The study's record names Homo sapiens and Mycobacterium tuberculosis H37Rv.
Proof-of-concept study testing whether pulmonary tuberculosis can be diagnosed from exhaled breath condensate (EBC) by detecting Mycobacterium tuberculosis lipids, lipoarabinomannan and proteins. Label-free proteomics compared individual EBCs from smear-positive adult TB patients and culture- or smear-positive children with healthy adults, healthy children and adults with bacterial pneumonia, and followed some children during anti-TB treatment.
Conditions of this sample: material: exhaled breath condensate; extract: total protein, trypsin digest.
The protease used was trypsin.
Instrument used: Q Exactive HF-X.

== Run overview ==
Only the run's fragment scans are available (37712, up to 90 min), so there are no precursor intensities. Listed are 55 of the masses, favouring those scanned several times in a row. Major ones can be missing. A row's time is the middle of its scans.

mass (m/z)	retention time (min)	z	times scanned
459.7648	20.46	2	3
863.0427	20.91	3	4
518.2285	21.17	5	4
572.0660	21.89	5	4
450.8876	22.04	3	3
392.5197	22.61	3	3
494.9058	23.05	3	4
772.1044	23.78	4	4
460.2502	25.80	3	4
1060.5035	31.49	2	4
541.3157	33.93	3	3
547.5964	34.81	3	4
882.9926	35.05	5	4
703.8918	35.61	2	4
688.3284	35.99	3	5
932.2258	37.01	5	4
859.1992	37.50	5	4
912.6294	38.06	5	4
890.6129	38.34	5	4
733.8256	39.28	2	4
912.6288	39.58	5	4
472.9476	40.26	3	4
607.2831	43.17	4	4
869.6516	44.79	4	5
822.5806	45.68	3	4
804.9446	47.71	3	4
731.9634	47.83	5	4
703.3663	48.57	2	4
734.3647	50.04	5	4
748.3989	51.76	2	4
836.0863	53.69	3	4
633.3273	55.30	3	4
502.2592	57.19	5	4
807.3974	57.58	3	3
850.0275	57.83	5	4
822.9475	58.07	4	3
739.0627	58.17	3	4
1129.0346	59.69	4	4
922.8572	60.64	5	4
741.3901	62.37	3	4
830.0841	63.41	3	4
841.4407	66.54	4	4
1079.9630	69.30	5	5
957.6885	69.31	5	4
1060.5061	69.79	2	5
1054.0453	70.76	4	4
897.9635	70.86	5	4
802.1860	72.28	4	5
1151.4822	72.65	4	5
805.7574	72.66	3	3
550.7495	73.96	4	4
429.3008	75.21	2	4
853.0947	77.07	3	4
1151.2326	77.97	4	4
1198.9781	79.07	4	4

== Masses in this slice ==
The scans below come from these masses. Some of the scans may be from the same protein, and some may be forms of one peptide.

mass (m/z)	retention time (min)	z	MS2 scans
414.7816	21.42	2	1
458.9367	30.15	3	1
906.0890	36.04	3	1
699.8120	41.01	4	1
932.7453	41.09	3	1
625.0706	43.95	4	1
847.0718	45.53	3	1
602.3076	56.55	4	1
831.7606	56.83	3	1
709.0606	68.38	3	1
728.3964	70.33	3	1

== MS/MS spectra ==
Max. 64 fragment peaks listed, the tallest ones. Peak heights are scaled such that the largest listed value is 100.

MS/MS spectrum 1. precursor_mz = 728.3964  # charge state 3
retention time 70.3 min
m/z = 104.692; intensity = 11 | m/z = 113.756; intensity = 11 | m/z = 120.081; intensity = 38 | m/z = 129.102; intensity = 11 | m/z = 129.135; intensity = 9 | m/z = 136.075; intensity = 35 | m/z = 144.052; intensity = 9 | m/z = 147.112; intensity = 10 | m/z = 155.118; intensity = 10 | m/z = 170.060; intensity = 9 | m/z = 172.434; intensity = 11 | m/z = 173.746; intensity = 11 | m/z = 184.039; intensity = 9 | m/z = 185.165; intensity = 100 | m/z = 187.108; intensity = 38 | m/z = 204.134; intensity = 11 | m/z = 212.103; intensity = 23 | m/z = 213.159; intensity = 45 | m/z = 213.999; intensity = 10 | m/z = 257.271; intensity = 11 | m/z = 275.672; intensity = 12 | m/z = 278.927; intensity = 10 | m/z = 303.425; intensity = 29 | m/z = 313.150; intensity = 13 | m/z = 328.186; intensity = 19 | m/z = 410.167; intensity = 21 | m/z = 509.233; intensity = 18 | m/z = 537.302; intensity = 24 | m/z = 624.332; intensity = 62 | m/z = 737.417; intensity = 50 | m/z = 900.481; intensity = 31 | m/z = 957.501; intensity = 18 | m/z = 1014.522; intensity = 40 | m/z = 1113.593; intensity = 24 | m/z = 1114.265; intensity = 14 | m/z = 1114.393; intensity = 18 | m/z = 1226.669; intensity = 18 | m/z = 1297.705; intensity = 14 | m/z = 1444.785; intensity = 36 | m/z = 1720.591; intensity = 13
Best candidate: VLDPNTVFALVNYISFK(cm)GK
Estimated probability: 75%
Also possible: other, probability 25%
Peak assignments: 120.081 is Imm-F, 129.102 is y1-H2O, 136.075 is Imm-Y, 147.112 is y1, 185.165 is a2, 187.108 is y2-NH3, 204.134 is y2, 212.103 is int PN, 213.159 is b2, 313.150 is int PNT, 328.186 is b3, 537.302 is y4, 624.332 is y5, 737.417 is y6, 900.481 is y7, 957.501 is b9, 1014.522 is y8, 1113.593 is y9, 1226.669 is y10, 1297.705 is y11, 1444.785 is y12

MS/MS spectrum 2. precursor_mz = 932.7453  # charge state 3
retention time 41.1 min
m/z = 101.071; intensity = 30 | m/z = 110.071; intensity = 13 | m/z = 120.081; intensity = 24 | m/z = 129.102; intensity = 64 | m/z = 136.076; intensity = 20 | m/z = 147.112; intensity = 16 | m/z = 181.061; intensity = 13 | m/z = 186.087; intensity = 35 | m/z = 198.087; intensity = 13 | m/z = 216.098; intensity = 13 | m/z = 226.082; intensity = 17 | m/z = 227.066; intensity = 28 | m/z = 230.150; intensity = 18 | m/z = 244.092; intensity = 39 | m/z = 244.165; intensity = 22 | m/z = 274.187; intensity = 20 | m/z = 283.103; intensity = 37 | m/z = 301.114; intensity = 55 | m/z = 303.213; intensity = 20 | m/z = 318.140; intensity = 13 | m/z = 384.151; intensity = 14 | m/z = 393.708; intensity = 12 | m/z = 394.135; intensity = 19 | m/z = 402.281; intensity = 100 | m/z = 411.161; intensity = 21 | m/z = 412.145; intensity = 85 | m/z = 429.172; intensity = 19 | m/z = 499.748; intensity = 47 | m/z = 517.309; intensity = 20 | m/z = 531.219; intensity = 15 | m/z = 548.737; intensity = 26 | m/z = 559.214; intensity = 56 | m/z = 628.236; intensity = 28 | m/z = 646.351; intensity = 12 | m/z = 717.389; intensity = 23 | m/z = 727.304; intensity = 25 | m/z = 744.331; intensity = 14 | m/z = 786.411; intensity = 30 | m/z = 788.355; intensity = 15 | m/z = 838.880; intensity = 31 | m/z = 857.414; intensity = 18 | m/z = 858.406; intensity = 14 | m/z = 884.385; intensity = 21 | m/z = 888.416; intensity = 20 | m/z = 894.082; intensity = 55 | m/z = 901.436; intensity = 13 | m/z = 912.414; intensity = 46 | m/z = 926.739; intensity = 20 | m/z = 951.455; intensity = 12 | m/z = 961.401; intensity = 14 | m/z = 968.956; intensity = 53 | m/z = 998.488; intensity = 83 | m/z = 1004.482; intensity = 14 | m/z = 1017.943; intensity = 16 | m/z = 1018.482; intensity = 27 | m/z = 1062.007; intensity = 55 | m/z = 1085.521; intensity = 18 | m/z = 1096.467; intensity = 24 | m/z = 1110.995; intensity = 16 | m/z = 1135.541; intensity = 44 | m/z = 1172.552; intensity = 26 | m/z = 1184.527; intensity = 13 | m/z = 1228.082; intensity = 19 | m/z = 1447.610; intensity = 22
Best candidate: QDGQFSVLFTKC(cam)DSSPDS(ph)AEDVRK
Estimated probability: 99%
Peak assignments: 101.071 is a1, 120.081 is Imm-F, 129.102 is y1-H2O, 147.112 is y1, 186.087 is int GQ, 216.098 is a2, 226.082 is b2-H2O, 227.066 is b2-NH3, 230.150 is int TK, 244.092 is b2, 283.103 is b3-H2O, 301.114 is b3, 303.213 is y2, 393.708 is y7-H3PO4 2+, 402.281 is y3, 411.161 is b4-H2O, 412.145 is b4-NH3, 429.172 is b4, 499.748 is y9-H3PO4 2+, 517.309 is y4, 548.737 is y9 2+, 559.214 is b5-NH3, 646.351 is y5, 717.389 is y6, 744.331 is b7-H2O, 786.411 is y7-H3PO4, 788.355 is y14-H3PO4 2+, 838.880 is y15-H3PO4 2+, 857.414 is b8-H2O, 884.385 is y7, 901.436 is y8-H3PO4, 912.414 is y16-H3PO4 2+, 926.739 is precursor-H2O 3+, 961.401 is y16 2+, 968.956 is y17-H3PO4 2+, 998.488 is y9-H3PO4, 1004.482 is b9-H2O, 1017.943 is y17 2+, 1018.482 is y18-H3PO4 2+, 1062.007 is y19-H3PO4 2+, 1085.521 is y10-H3PO4, 1096.467 is y9, 1110.995 is y19 2+, 1135.541 is y20-H3PO4 2+, 1172.552 is y11-H3PO4, 1184.527 is y20 2+, 1228.082 is y22-H3PO4 2+, 1447.610 is y13-H3PO4

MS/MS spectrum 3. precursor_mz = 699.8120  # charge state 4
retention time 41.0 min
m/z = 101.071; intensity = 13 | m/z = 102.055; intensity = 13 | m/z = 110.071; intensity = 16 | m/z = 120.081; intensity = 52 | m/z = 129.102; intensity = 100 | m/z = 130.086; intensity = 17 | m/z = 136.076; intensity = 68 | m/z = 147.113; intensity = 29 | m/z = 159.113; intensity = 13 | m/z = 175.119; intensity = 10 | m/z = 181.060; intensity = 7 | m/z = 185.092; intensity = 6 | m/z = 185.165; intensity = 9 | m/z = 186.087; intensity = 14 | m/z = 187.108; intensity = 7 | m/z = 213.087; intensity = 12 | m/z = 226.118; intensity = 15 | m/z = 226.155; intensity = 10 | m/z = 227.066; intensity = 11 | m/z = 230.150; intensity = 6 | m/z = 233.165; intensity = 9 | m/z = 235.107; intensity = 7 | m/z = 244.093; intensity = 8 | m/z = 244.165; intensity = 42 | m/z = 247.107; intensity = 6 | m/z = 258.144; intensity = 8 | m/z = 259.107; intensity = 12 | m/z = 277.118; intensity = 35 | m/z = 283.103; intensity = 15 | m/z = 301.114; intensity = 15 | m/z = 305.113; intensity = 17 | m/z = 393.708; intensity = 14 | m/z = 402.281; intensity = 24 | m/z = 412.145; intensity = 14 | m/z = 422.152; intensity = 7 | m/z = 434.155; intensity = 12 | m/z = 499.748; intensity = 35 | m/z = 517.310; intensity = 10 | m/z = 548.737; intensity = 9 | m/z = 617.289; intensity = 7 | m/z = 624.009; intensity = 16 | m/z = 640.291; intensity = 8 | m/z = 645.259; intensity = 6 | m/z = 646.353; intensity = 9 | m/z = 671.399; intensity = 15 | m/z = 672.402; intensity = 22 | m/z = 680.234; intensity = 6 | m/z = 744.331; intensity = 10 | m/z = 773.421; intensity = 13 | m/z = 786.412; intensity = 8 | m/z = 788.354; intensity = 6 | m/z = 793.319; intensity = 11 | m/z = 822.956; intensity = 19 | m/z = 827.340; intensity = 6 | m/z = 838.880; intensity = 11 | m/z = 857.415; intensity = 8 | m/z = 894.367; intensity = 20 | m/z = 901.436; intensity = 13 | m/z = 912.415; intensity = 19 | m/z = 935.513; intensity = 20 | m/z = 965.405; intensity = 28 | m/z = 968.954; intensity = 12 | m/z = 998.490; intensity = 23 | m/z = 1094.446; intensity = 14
Same neutral mass as scan 2, at another charge and at about the same time. Recurring here: scan 2's b2, b3, y1, y3, y4, y5 and y9 2+.
Best candidate: QDGQFSVLFTKC(cam)DSSPDS(ph)AEDVRK
Estimated probability: 98%
Peak assignments: 101.071 is a1, 102.055 is Imm-E, 120.081 is Imm-F, 129.102 is y1-H2O, 130.086 is y1-NH3, 147.113 is y1, 227.066 is b2-NH3, 244.093 is b2, 283.103 is b3-H2O, 301.114 is b3, 393.708 is y7-H3PO4 2+, 402.281 is y3, 412.145 is b4-NH3, 499.748 is y9-H3PO4 2+, 517.310 is y4, 548.737 is y9 2+, 645.259 is b6-H2O, 646.353 is y5, 744.331 is b7-H2O, 786.412 is y7-H3PO4, 788.354 is y14-H3PO4 2+, 838.880 is y15-H3PO4 2+, 857.415 is b8-H2O, 901.436 is y8-H3PO4, 912.415 is y16-H3PO4 2+, 968.954 is y17-H3PO4 2+, 998.490 is y9-H3PO4

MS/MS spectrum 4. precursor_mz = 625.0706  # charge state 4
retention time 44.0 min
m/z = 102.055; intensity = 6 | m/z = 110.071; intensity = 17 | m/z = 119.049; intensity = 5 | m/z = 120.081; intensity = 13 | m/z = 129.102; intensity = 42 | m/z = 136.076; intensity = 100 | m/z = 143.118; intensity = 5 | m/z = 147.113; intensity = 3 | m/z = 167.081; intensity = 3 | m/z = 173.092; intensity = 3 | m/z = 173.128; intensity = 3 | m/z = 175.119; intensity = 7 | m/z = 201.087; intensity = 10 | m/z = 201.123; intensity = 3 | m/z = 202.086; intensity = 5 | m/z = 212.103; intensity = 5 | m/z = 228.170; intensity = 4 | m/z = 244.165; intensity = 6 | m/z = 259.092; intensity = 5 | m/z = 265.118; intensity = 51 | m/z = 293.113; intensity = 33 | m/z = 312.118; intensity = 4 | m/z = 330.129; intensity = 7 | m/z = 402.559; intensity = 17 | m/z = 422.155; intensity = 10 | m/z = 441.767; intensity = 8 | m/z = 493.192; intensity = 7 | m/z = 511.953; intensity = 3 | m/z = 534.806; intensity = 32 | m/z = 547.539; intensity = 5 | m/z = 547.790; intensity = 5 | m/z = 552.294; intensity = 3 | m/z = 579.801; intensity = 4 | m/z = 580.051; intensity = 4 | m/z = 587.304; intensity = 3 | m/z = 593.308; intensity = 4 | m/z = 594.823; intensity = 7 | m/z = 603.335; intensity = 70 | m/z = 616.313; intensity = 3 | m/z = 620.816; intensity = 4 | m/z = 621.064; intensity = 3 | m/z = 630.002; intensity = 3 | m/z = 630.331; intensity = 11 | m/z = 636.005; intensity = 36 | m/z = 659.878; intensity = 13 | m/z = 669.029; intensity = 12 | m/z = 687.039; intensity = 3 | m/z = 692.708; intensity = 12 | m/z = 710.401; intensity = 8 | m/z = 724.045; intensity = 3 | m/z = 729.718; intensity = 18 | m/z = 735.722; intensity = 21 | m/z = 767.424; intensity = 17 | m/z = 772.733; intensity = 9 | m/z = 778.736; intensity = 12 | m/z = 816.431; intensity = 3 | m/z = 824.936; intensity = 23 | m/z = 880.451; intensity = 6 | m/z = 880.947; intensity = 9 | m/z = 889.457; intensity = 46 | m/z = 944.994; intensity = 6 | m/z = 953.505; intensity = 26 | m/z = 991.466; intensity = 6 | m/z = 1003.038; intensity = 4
Best candidate: YEEAVKEDNTIHWTRPQKPR
Estimated probability: 99%
Peak assignments: 102.055 is Imm-E, 110.071 is Imm-H, 136.076 is Imm-Y, 173.092 is int EA-CO, 175.119 is y1, 201.087 is int EA, 228.170 is int VK, 259.092 is int EE, 265.118 is a2, 293.113 is b2, 312.118 is int EEA-H2O, 330.129 is int EEA, 402.559 is y9 3+, 422.155 is b3, 441.767 is y7 2+, 493.192 is b4, 511.953 is y12 3+, 534.806 is y8 2+, 593.308 is y14 3+, 594.823 is y9-NH3 2+, 603.335 is y9 2+, 620.816 is precursor-NH3 4+, 621.064 is precursor-NH3 4+ 13C, 636.005 is y15 3+, 659.878 is y10 2+, 669.029 is y16 3+, 692.708 is y17 3+, 710.401 is y11 2+, 735.722 is y18 3+, 767.424 is y12 2+, 778.736 is y19 3+, 816.431 is y13-NH3 2+, 824.936 is y13 2+, 880.451 is y14-H2O 2+, 880.947 is y14-NH3 2+, 889.457 is y14 2+, 944.994 is y15-NH3 2+, 953.505 is y15 2+, 1003.038 is y16 2+

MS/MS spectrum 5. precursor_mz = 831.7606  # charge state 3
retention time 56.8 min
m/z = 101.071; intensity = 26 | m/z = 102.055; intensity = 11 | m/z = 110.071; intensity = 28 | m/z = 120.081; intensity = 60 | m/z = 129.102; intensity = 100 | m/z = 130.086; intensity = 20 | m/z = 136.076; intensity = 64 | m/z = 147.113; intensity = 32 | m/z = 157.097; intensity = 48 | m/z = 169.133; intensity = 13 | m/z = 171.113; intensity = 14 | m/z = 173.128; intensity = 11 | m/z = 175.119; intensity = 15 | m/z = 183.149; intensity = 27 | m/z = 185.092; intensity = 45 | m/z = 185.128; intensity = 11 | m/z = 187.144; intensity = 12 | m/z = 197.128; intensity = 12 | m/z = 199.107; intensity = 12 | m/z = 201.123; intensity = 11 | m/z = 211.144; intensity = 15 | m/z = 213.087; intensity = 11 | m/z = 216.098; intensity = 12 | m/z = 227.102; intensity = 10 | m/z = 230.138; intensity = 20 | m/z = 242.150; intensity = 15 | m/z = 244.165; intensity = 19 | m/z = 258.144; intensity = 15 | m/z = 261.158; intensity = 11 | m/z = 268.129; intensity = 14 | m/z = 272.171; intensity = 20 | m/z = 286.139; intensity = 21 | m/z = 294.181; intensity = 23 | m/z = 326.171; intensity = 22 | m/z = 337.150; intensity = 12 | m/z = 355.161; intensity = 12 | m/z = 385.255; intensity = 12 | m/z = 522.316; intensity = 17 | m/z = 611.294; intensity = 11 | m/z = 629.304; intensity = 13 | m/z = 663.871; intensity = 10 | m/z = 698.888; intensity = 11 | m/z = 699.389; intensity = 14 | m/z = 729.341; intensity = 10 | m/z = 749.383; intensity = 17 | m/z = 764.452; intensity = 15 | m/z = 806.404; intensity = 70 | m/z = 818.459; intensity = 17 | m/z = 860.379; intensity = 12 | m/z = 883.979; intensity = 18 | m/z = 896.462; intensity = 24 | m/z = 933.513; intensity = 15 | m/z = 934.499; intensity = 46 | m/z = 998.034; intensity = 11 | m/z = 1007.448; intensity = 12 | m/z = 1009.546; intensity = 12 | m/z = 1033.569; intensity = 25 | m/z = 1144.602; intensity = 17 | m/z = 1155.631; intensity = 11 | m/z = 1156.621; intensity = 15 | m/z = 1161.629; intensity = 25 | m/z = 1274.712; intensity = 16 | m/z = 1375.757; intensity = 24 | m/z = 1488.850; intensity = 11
Best candidate: SPTS(-h2o)QEVM(ox)FLTIQVKGPTQEFK
Estimated probability: 75%
Also possible: SPT(-h2o)SQEVM(ox)FLTIQVKGPTQEFK, probability 5%; SPTSQE(-h2o)VM(ox)FLTIQVKGPTQEFK, probability 5%
These differ only in where the modification sits.
Peak assignments, taking the likeliest candidate: 101.071 is Imm-Q, 102.055 is Imm-E, 120.081 is Imm-F, 129.102 is y1-H2O, 130.086 is y1-NH3, 147.113 is y1, 157.097 is a2, 171.113 is int PT-CO, 185.092 is b2, 199.107 is int PT, 242.150 is int IQ, 258.144 is a3, 261.158 is int FL, 268.129 is b3-H2O, 286.139 is b3, 294.181 is y2, 337.150 is b4-H2O, 355.161 is b4, 749.383 is y6, 806.404 is y7, 818.459 is y14 2+, 934.499 is y8, 1033.569 is y9, 1144.602 is y10-NH3, 1161.629 is y10, 1274.712 is y11, 1375.757 is y12, 1488.850 is y13

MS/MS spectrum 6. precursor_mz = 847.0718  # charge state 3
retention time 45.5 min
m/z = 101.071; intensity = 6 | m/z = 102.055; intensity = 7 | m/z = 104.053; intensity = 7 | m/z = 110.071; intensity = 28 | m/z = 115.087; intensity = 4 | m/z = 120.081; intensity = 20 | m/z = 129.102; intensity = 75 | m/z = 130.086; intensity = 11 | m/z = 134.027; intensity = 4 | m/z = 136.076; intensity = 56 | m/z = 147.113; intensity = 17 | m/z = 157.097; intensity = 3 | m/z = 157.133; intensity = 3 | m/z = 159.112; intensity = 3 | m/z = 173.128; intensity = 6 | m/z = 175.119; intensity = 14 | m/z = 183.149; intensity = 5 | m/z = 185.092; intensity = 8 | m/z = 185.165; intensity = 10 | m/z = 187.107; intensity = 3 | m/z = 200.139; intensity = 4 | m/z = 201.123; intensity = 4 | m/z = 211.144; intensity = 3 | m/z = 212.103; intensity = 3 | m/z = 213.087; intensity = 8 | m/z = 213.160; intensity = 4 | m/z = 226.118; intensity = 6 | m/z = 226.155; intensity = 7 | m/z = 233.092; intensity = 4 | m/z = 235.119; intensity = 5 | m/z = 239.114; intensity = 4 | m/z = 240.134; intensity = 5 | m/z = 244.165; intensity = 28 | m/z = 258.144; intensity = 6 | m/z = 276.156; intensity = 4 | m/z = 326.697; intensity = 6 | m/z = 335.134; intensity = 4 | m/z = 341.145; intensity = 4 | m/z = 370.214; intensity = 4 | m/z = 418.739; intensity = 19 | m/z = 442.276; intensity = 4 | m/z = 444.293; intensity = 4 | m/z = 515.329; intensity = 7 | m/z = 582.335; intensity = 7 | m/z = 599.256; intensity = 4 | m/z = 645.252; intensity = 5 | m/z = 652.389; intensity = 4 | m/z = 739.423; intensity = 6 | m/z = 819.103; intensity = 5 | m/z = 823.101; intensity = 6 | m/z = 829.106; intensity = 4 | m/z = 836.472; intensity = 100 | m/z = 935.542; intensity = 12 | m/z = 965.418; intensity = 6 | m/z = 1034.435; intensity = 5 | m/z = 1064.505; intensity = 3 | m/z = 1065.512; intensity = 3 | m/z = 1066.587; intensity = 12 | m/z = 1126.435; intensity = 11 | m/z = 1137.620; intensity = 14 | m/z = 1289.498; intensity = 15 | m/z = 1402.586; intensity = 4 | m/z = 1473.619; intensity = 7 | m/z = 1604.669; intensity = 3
Best candidate: KSVDDYQ(deam)EC(cam)YLAMVPSHAVVAR
Estimated probability: 90%
Peak assignments: 102.055 is Imm-E, 104.053 is Imm-M, 110.071 is Imm-H, 136.076 is Imm-Y, 157.097 is int PS-CO, 159.112 is int SV-CO, 175.119 is y1, 185.092 is int PS, 187.107 is int SV, 326.697 is y6 2+, 370.214 is y7 2+, 418.739 is y8 2+, 444.293 is y4, 515.329 is y5, 645.252 is b10 2+, 652.389 is y6, 739.423 is y7, 836.472 is y8, 935.542 is y9, 1066.587 is y10, 1126.435 is b9, 1137.620 is y11, 1289.498 is b10, 1402.586 is b11, 1473.619 is b12, 1604.669 is b13

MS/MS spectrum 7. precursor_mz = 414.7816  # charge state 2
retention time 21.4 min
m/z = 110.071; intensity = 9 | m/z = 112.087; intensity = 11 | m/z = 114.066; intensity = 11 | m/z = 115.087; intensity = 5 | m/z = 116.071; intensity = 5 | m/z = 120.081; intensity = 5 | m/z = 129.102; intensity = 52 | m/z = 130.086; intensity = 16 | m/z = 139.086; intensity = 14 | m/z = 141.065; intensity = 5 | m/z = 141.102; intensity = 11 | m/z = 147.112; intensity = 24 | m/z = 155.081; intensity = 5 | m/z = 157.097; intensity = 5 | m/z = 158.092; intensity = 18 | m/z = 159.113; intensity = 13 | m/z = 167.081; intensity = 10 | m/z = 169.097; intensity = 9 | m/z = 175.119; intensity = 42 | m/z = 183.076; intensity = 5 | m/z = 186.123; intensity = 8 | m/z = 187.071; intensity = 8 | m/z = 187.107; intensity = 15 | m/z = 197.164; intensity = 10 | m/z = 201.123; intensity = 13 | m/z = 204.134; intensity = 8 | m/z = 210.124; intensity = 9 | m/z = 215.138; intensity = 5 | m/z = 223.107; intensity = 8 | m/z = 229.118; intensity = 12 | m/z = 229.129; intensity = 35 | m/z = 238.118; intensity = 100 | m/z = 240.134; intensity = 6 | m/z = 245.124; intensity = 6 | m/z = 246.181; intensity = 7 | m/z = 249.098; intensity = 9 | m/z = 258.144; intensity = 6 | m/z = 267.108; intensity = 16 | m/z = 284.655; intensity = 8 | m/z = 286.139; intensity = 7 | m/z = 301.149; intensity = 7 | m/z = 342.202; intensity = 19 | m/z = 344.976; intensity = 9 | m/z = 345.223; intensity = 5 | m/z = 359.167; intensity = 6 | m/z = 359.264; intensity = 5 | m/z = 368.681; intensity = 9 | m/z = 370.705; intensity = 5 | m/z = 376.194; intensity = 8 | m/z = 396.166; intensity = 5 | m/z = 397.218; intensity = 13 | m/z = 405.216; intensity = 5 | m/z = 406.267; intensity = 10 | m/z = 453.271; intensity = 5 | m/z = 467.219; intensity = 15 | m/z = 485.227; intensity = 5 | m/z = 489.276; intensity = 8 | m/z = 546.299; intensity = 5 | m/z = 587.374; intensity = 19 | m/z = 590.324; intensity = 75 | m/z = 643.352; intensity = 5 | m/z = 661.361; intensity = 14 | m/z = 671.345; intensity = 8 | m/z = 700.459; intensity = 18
Best candidate: KIVELVK
Estimated probability: 80%
Also possible: other, probability 20%
Peak assignments: 129.102 is y1-H2O, 130.086 is y1-NH3, 147.112 is y1, 246.181 is y2, 359.264 is y3, 406.267 is precursor-NH3 2+, 453.271 is b4-NH3, 587.374 is y5, 700.459 is y6

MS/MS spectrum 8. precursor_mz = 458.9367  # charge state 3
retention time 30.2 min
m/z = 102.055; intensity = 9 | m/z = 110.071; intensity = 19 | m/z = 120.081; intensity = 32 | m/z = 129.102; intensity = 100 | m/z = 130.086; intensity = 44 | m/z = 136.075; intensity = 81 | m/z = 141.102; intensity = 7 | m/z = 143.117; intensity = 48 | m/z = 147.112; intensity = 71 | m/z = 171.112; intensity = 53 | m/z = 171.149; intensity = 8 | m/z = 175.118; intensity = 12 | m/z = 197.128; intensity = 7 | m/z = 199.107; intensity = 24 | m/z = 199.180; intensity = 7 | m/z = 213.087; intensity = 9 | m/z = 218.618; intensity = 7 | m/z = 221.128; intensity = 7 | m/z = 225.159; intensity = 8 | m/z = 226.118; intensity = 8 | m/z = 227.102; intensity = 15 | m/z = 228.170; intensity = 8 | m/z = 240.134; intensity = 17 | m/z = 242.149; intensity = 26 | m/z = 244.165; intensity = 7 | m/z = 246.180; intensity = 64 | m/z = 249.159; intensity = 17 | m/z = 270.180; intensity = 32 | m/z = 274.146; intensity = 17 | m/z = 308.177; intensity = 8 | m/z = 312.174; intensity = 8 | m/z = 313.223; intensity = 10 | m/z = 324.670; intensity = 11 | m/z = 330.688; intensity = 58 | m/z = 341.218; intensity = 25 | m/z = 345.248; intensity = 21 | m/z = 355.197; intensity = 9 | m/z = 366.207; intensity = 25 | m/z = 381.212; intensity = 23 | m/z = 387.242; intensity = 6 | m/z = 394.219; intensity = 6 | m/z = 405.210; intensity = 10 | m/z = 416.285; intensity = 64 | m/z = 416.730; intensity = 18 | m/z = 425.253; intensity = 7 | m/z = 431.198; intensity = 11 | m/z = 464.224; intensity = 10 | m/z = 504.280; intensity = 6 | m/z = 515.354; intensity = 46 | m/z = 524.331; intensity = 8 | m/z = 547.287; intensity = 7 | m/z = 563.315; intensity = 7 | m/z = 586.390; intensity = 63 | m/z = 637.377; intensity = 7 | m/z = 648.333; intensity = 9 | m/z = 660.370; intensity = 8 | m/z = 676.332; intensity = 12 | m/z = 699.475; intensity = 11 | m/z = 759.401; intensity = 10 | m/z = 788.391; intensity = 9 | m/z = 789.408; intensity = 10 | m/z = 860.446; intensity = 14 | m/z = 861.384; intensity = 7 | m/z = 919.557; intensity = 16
Best candidate: TPEKGYLAVAVVK
Estimated probability: 99%
Peak assignments: 102.055 is Imm-E, 129.102 is y1-H2O, 130.086 is y1-NH3, 136.075 is Imm-Y, 147.112 is y1, 171.112 is a2, 199.107 is b2, 227.102 is int PE, 228.170 is y2-H2O, 242.149 is int AVA, 246.180 is y2, 270.180 is int VAV, 341.218 is int AVAV, 345.248 is y3, 355.197 is int PEK, 405.210 is int GYLA, 416.285 is y4, 425.253 is y12 3+, 515.354 is y5, 524.331 is y10 2+, 586.390 is y6, 637.377 is y12 2+, 648.333 is a6, 676.332 is b6, 699.475 is y7, 789.408 is b7, 860.446 is b8, 919.557 is y9

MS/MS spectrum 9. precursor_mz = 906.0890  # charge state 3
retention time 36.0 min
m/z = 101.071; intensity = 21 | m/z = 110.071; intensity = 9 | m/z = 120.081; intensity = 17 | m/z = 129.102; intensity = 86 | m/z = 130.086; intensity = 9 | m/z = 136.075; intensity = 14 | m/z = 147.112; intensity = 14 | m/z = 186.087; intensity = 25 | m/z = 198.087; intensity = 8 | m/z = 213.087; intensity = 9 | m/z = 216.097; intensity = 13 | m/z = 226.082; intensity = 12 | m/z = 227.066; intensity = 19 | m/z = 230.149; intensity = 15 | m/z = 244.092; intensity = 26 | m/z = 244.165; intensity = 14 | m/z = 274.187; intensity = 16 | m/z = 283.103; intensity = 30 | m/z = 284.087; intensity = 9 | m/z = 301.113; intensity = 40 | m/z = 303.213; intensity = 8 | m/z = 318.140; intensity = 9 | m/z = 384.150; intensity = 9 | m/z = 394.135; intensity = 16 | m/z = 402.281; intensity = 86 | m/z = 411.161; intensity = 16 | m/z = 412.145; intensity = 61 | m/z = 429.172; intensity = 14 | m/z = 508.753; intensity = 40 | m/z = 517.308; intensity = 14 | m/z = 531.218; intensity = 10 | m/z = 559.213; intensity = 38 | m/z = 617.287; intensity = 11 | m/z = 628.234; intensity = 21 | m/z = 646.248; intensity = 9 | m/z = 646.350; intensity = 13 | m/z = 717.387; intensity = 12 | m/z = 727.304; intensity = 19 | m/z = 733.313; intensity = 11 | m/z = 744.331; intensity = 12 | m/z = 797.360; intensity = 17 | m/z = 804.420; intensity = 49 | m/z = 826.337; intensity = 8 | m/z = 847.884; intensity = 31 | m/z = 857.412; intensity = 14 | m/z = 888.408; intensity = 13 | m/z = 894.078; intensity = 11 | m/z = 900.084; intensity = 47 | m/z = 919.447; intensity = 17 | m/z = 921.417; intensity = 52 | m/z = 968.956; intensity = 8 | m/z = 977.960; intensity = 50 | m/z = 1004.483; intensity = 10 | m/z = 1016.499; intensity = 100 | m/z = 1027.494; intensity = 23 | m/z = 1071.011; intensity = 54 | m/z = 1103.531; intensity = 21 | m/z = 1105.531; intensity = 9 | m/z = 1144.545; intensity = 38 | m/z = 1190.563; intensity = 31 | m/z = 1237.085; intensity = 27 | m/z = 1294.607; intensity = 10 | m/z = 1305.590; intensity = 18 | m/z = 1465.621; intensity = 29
Relative to scan 2, the neutral mass is about 79.97 Da lighter. Recurring here: that scan's b3, b4, y1, y2, y3, y4, y5 and y6. Moved by the same mass, divided by the ion's charge: scan 2's y7 to 804.420, y9 to 1016.499, y9 2+ to 508.753, y16 2+ to 921.417, y17 2+ to 977.960.
Best candidate: QDGQFSVLFTKC(cam)DSSPDSAEDVRK
Estimated probability: 99%
Peak assignments: 101.071 is a1, 120.081 is Imm-F, 129.102 is y1-H2O, 130.086 is y1-NH3, 147.112 is y1, 186.087 is int GQ, 213.087 is int PD, 216.097 is a2, 226.082 is b2-H2O, 227.066 is b2-NH3, 230.149 is int TK, 244.092 is b2, 283.103 is b3-H2O, 284.087 is b3-NH3, 301.113 is b3, 303.213 is y2, 402.281 is y3, 411.161 is b4-H2O, 412.145 is b4-NH3, 429.172 is b4, 508.753 is y9 2+, 517.308 is y4, 559.213 is b5-NH3, 646.248 is b6-NH3, 646.350 is y5, 717.387 is y6, 733.313 is y13 2+, 744.331 is b7-H2O, 797.360 is y14 2+, 804.420 is y7, 847.884 is y15 2+, 857.412 is b8-H2O, 900.084 is precursor-H2O 3+, 919.447 is y8, 921.417 is y16 2+, 968.956 is y17-H2O 2+, 977.960 is y17 2+, 1004.483 is b9-H2O, 1016.499 is y9, 1027.494 is y18 2+, 1071.011 is y19 2+, 1103.531 is y10, 1105.531 is b10-H2O, 1144.545 is y20 2+, 1190.563 is y11, 1237.085 is y22 2+, 1294.607 is y23 2+, 1305.590 is y12, 1465.621 is y13

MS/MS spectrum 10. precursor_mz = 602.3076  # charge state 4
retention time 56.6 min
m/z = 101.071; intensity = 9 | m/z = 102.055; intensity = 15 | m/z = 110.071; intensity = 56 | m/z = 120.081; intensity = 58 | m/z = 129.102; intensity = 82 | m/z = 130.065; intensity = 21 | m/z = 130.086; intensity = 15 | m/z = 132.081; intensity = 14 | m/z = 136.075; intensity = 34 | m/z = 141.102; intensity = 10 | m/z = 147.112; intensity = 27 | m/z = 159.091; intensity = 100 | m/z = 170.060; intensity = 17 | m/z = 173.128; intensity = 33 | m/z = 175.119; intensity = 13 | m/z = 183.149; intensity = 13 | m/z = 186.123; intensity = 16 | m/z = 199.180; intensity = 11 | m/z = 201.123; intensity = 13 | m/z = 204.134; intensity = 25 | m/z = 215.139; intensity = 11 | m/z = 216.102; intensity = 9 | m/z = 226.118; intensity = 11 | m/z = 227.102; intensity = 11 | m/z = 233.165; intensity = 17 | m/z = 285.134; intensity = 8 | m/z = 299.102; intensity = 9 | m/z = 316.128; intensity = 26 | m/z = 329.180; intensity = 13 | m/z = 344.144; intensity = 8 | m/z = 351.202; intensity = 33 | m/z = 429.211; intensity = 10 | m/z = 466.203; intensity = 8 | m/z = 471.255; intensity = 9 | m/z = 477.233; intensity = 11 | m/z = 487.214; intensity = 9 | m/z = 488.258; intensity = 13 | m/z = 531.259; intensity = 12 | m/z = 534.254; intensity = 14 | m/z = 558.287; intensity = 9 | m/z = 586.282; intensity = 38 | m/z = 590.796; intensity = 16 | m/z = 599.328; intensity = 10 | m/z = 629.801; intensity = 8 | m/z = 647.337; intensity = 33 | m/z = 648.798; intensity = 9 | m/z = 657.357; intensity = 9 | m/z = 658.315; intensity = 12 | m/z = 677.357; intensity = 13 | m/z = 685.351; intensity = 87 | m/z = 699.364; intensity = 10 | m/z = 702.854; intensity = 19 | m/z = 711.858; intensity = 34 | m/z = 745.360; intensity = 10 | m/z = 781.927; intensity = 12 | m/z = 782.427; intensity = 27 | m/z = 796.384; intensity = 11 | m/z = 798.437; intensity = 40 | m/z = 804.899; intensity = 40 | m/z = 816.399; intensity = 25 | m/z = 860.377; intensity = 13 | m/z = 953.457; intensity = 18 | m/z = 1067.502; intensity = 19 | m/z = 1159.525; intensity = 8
Best candidate: VGGKEDVIWELLNHAQEHFGK
Estimated probability: 99%
Peak assignments: 101.071 is Imm-Q, 102.055 is Imm-E, 110.071 is Imm-H, 120.081 is Imm-F, 129.102 is a2, 130.086 is y1-NH3, 147.112 is y1, 159.091 is Imm-W, 186.123 is a3, 204.134 is y2, 285.134 is b6-NH3 2+, 316.128 is int WE, 344.144 is int EDV, 351.202 is y3, 429.211 is int IWE, 466.203 is int HAQE, 471.255 is b5, 477.233 is y8 2+, 488.258 is y4, 534.254 is y9 2+, 558.287 is a6, 586.282 is b6, 590.796 is y10 2+, 647.337 is y11 2+, 657.357 is a7, 685.351 is b7, 702.854 is y12-H2O 2+, 711.858 is y12 2+, 745.360 is y6, 796.384 is y13-NH3 2+, 798.437 is b8, 804.899 is y13 2+, 816.399 is y7, 953.457 is y8, 1067.502 is y9

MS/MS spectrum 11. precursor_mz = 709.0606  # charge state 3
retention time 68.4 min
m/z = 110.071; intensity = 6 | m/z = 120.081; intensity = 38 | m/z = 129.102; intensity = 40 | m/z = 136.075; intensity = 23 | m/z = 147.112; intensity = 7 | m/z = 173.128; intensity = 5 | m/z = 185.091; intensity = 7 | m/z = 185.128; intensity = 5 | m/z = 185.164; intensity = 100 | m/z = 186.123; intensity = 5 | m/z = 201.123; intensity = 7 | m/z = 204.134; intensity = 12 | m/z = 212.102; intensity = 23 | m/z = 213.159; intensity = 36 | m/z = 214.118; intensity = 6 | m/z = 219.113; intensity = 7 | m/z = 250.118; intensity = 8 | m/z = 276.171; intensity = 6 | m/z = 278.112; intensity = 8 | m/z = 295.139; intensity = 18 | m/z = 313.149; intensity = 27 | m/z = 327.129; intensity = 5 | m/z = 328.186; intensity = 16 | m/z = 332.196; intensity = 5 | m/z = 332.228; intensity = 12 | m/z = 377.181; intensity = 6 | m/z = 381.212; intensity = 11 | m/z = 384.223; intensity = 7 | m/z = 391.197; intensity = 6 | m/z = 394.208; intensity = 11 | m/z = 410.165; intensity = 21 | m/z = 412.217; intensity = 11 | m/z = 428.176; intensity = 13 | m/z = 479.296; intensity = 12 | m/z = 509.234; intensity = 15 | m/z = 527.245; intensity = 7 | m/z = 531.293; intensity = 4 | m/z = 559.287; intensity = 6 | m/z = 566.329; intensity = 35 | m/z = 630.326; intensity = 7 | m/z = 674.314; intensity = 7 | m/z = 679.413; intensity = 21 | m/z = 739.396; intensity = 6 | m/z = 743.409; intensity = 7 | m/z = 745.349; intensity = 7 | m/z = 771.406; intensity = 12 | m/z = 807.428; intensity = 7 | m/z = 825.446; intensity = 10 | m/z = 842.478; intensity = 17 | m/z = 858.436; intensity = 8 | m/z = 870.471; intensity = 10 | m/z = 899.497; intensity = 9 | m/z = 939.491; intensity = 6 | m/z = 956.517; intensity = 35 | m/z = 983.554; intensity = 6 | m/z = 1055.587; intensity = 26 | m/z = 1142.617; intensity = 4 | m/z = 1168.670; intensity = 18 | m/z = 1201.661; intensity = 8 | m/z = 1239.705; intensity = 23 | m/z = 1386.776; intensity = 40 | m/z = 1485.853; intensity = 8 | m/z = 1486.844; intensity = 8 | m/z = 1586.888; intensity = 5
Best candidate: VLDPNTVFALVNYISFKGK
Estimated probability: 99%
Peak assignments: 120.081 is Imm-F, 129.102 is y1-H2O, 136.075 is Imm-Y, 147.112 is y1, 173.128 is int TV-CO, 185.128 is int AL, 185.164 is a2, 186.123 is y2-H2O, 201.123 is int TV, 204.134 is y2, 212.102 is int PN, 213.159 is b2, 214.118 is int VN, 219.113 is int FA, 250.118 is int NY-CO, 276.171 is int FK, 278.112 is int NY, 295.139 is int PNT-H2O, 313.149 is int PNT, 327.129 is int DPN, 328.186 is b3, 332.196 is int FAL, 332.228 is y3, 377.181 is int VNY, 391.197 is int NYI, 412.217 is int PNTV, 428.176 is int DPNT, 479.296 is y4, 559.287 is int PNTVF, 566.329 is y5, 630.326 is int PNTVFA, 679.413 is y6, 739.396 is b7, 825.446 is y7-NH3, 842.478 is y7, 899.497 is y16 2+, 939.491 is b9-H2O, 956.517 is y8, 1055.587 is y9, 1168.670 is y10, 1239.705 is y11, 1386.776 is y12, 1485.853 is y13, 1486.844 is y13 13C, 1586.888 is y14

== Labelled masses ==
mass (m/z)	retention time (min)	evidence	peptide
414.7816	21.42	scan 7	KIVELVK (uncertain)
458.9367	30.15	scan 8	TPEKGYLAVAVVK
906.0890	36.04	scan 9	QDGQFSVLFTKC(cam)DSSPDSAEDVRK
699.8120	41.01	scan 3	QDGQFSVLFTKC(cam)DSSPDS(ph)AEDVRK
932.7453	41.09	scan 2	QDGQFSVLFTKC(cam)DSSPDS(ph)AEDVRK
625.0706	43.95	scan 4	YEEAVKEDNTIHWTRPQKPR
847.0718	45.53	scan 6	KSVDDYQ(deam)EC(cam)YLAMVPSHAVVAR
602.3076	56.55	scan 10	VGGKEDVIWELLNHAQEHFGK
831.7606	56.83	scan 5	SPTS(-h2o)QEVM(ox)FLTIQVKGPTQEFK (site uncertain)
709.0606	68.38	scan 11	VLDPNTVFALVNYISFKGK
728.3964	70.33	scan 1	VLDPNTVFALVNYISFK(cm)GK (uncertain)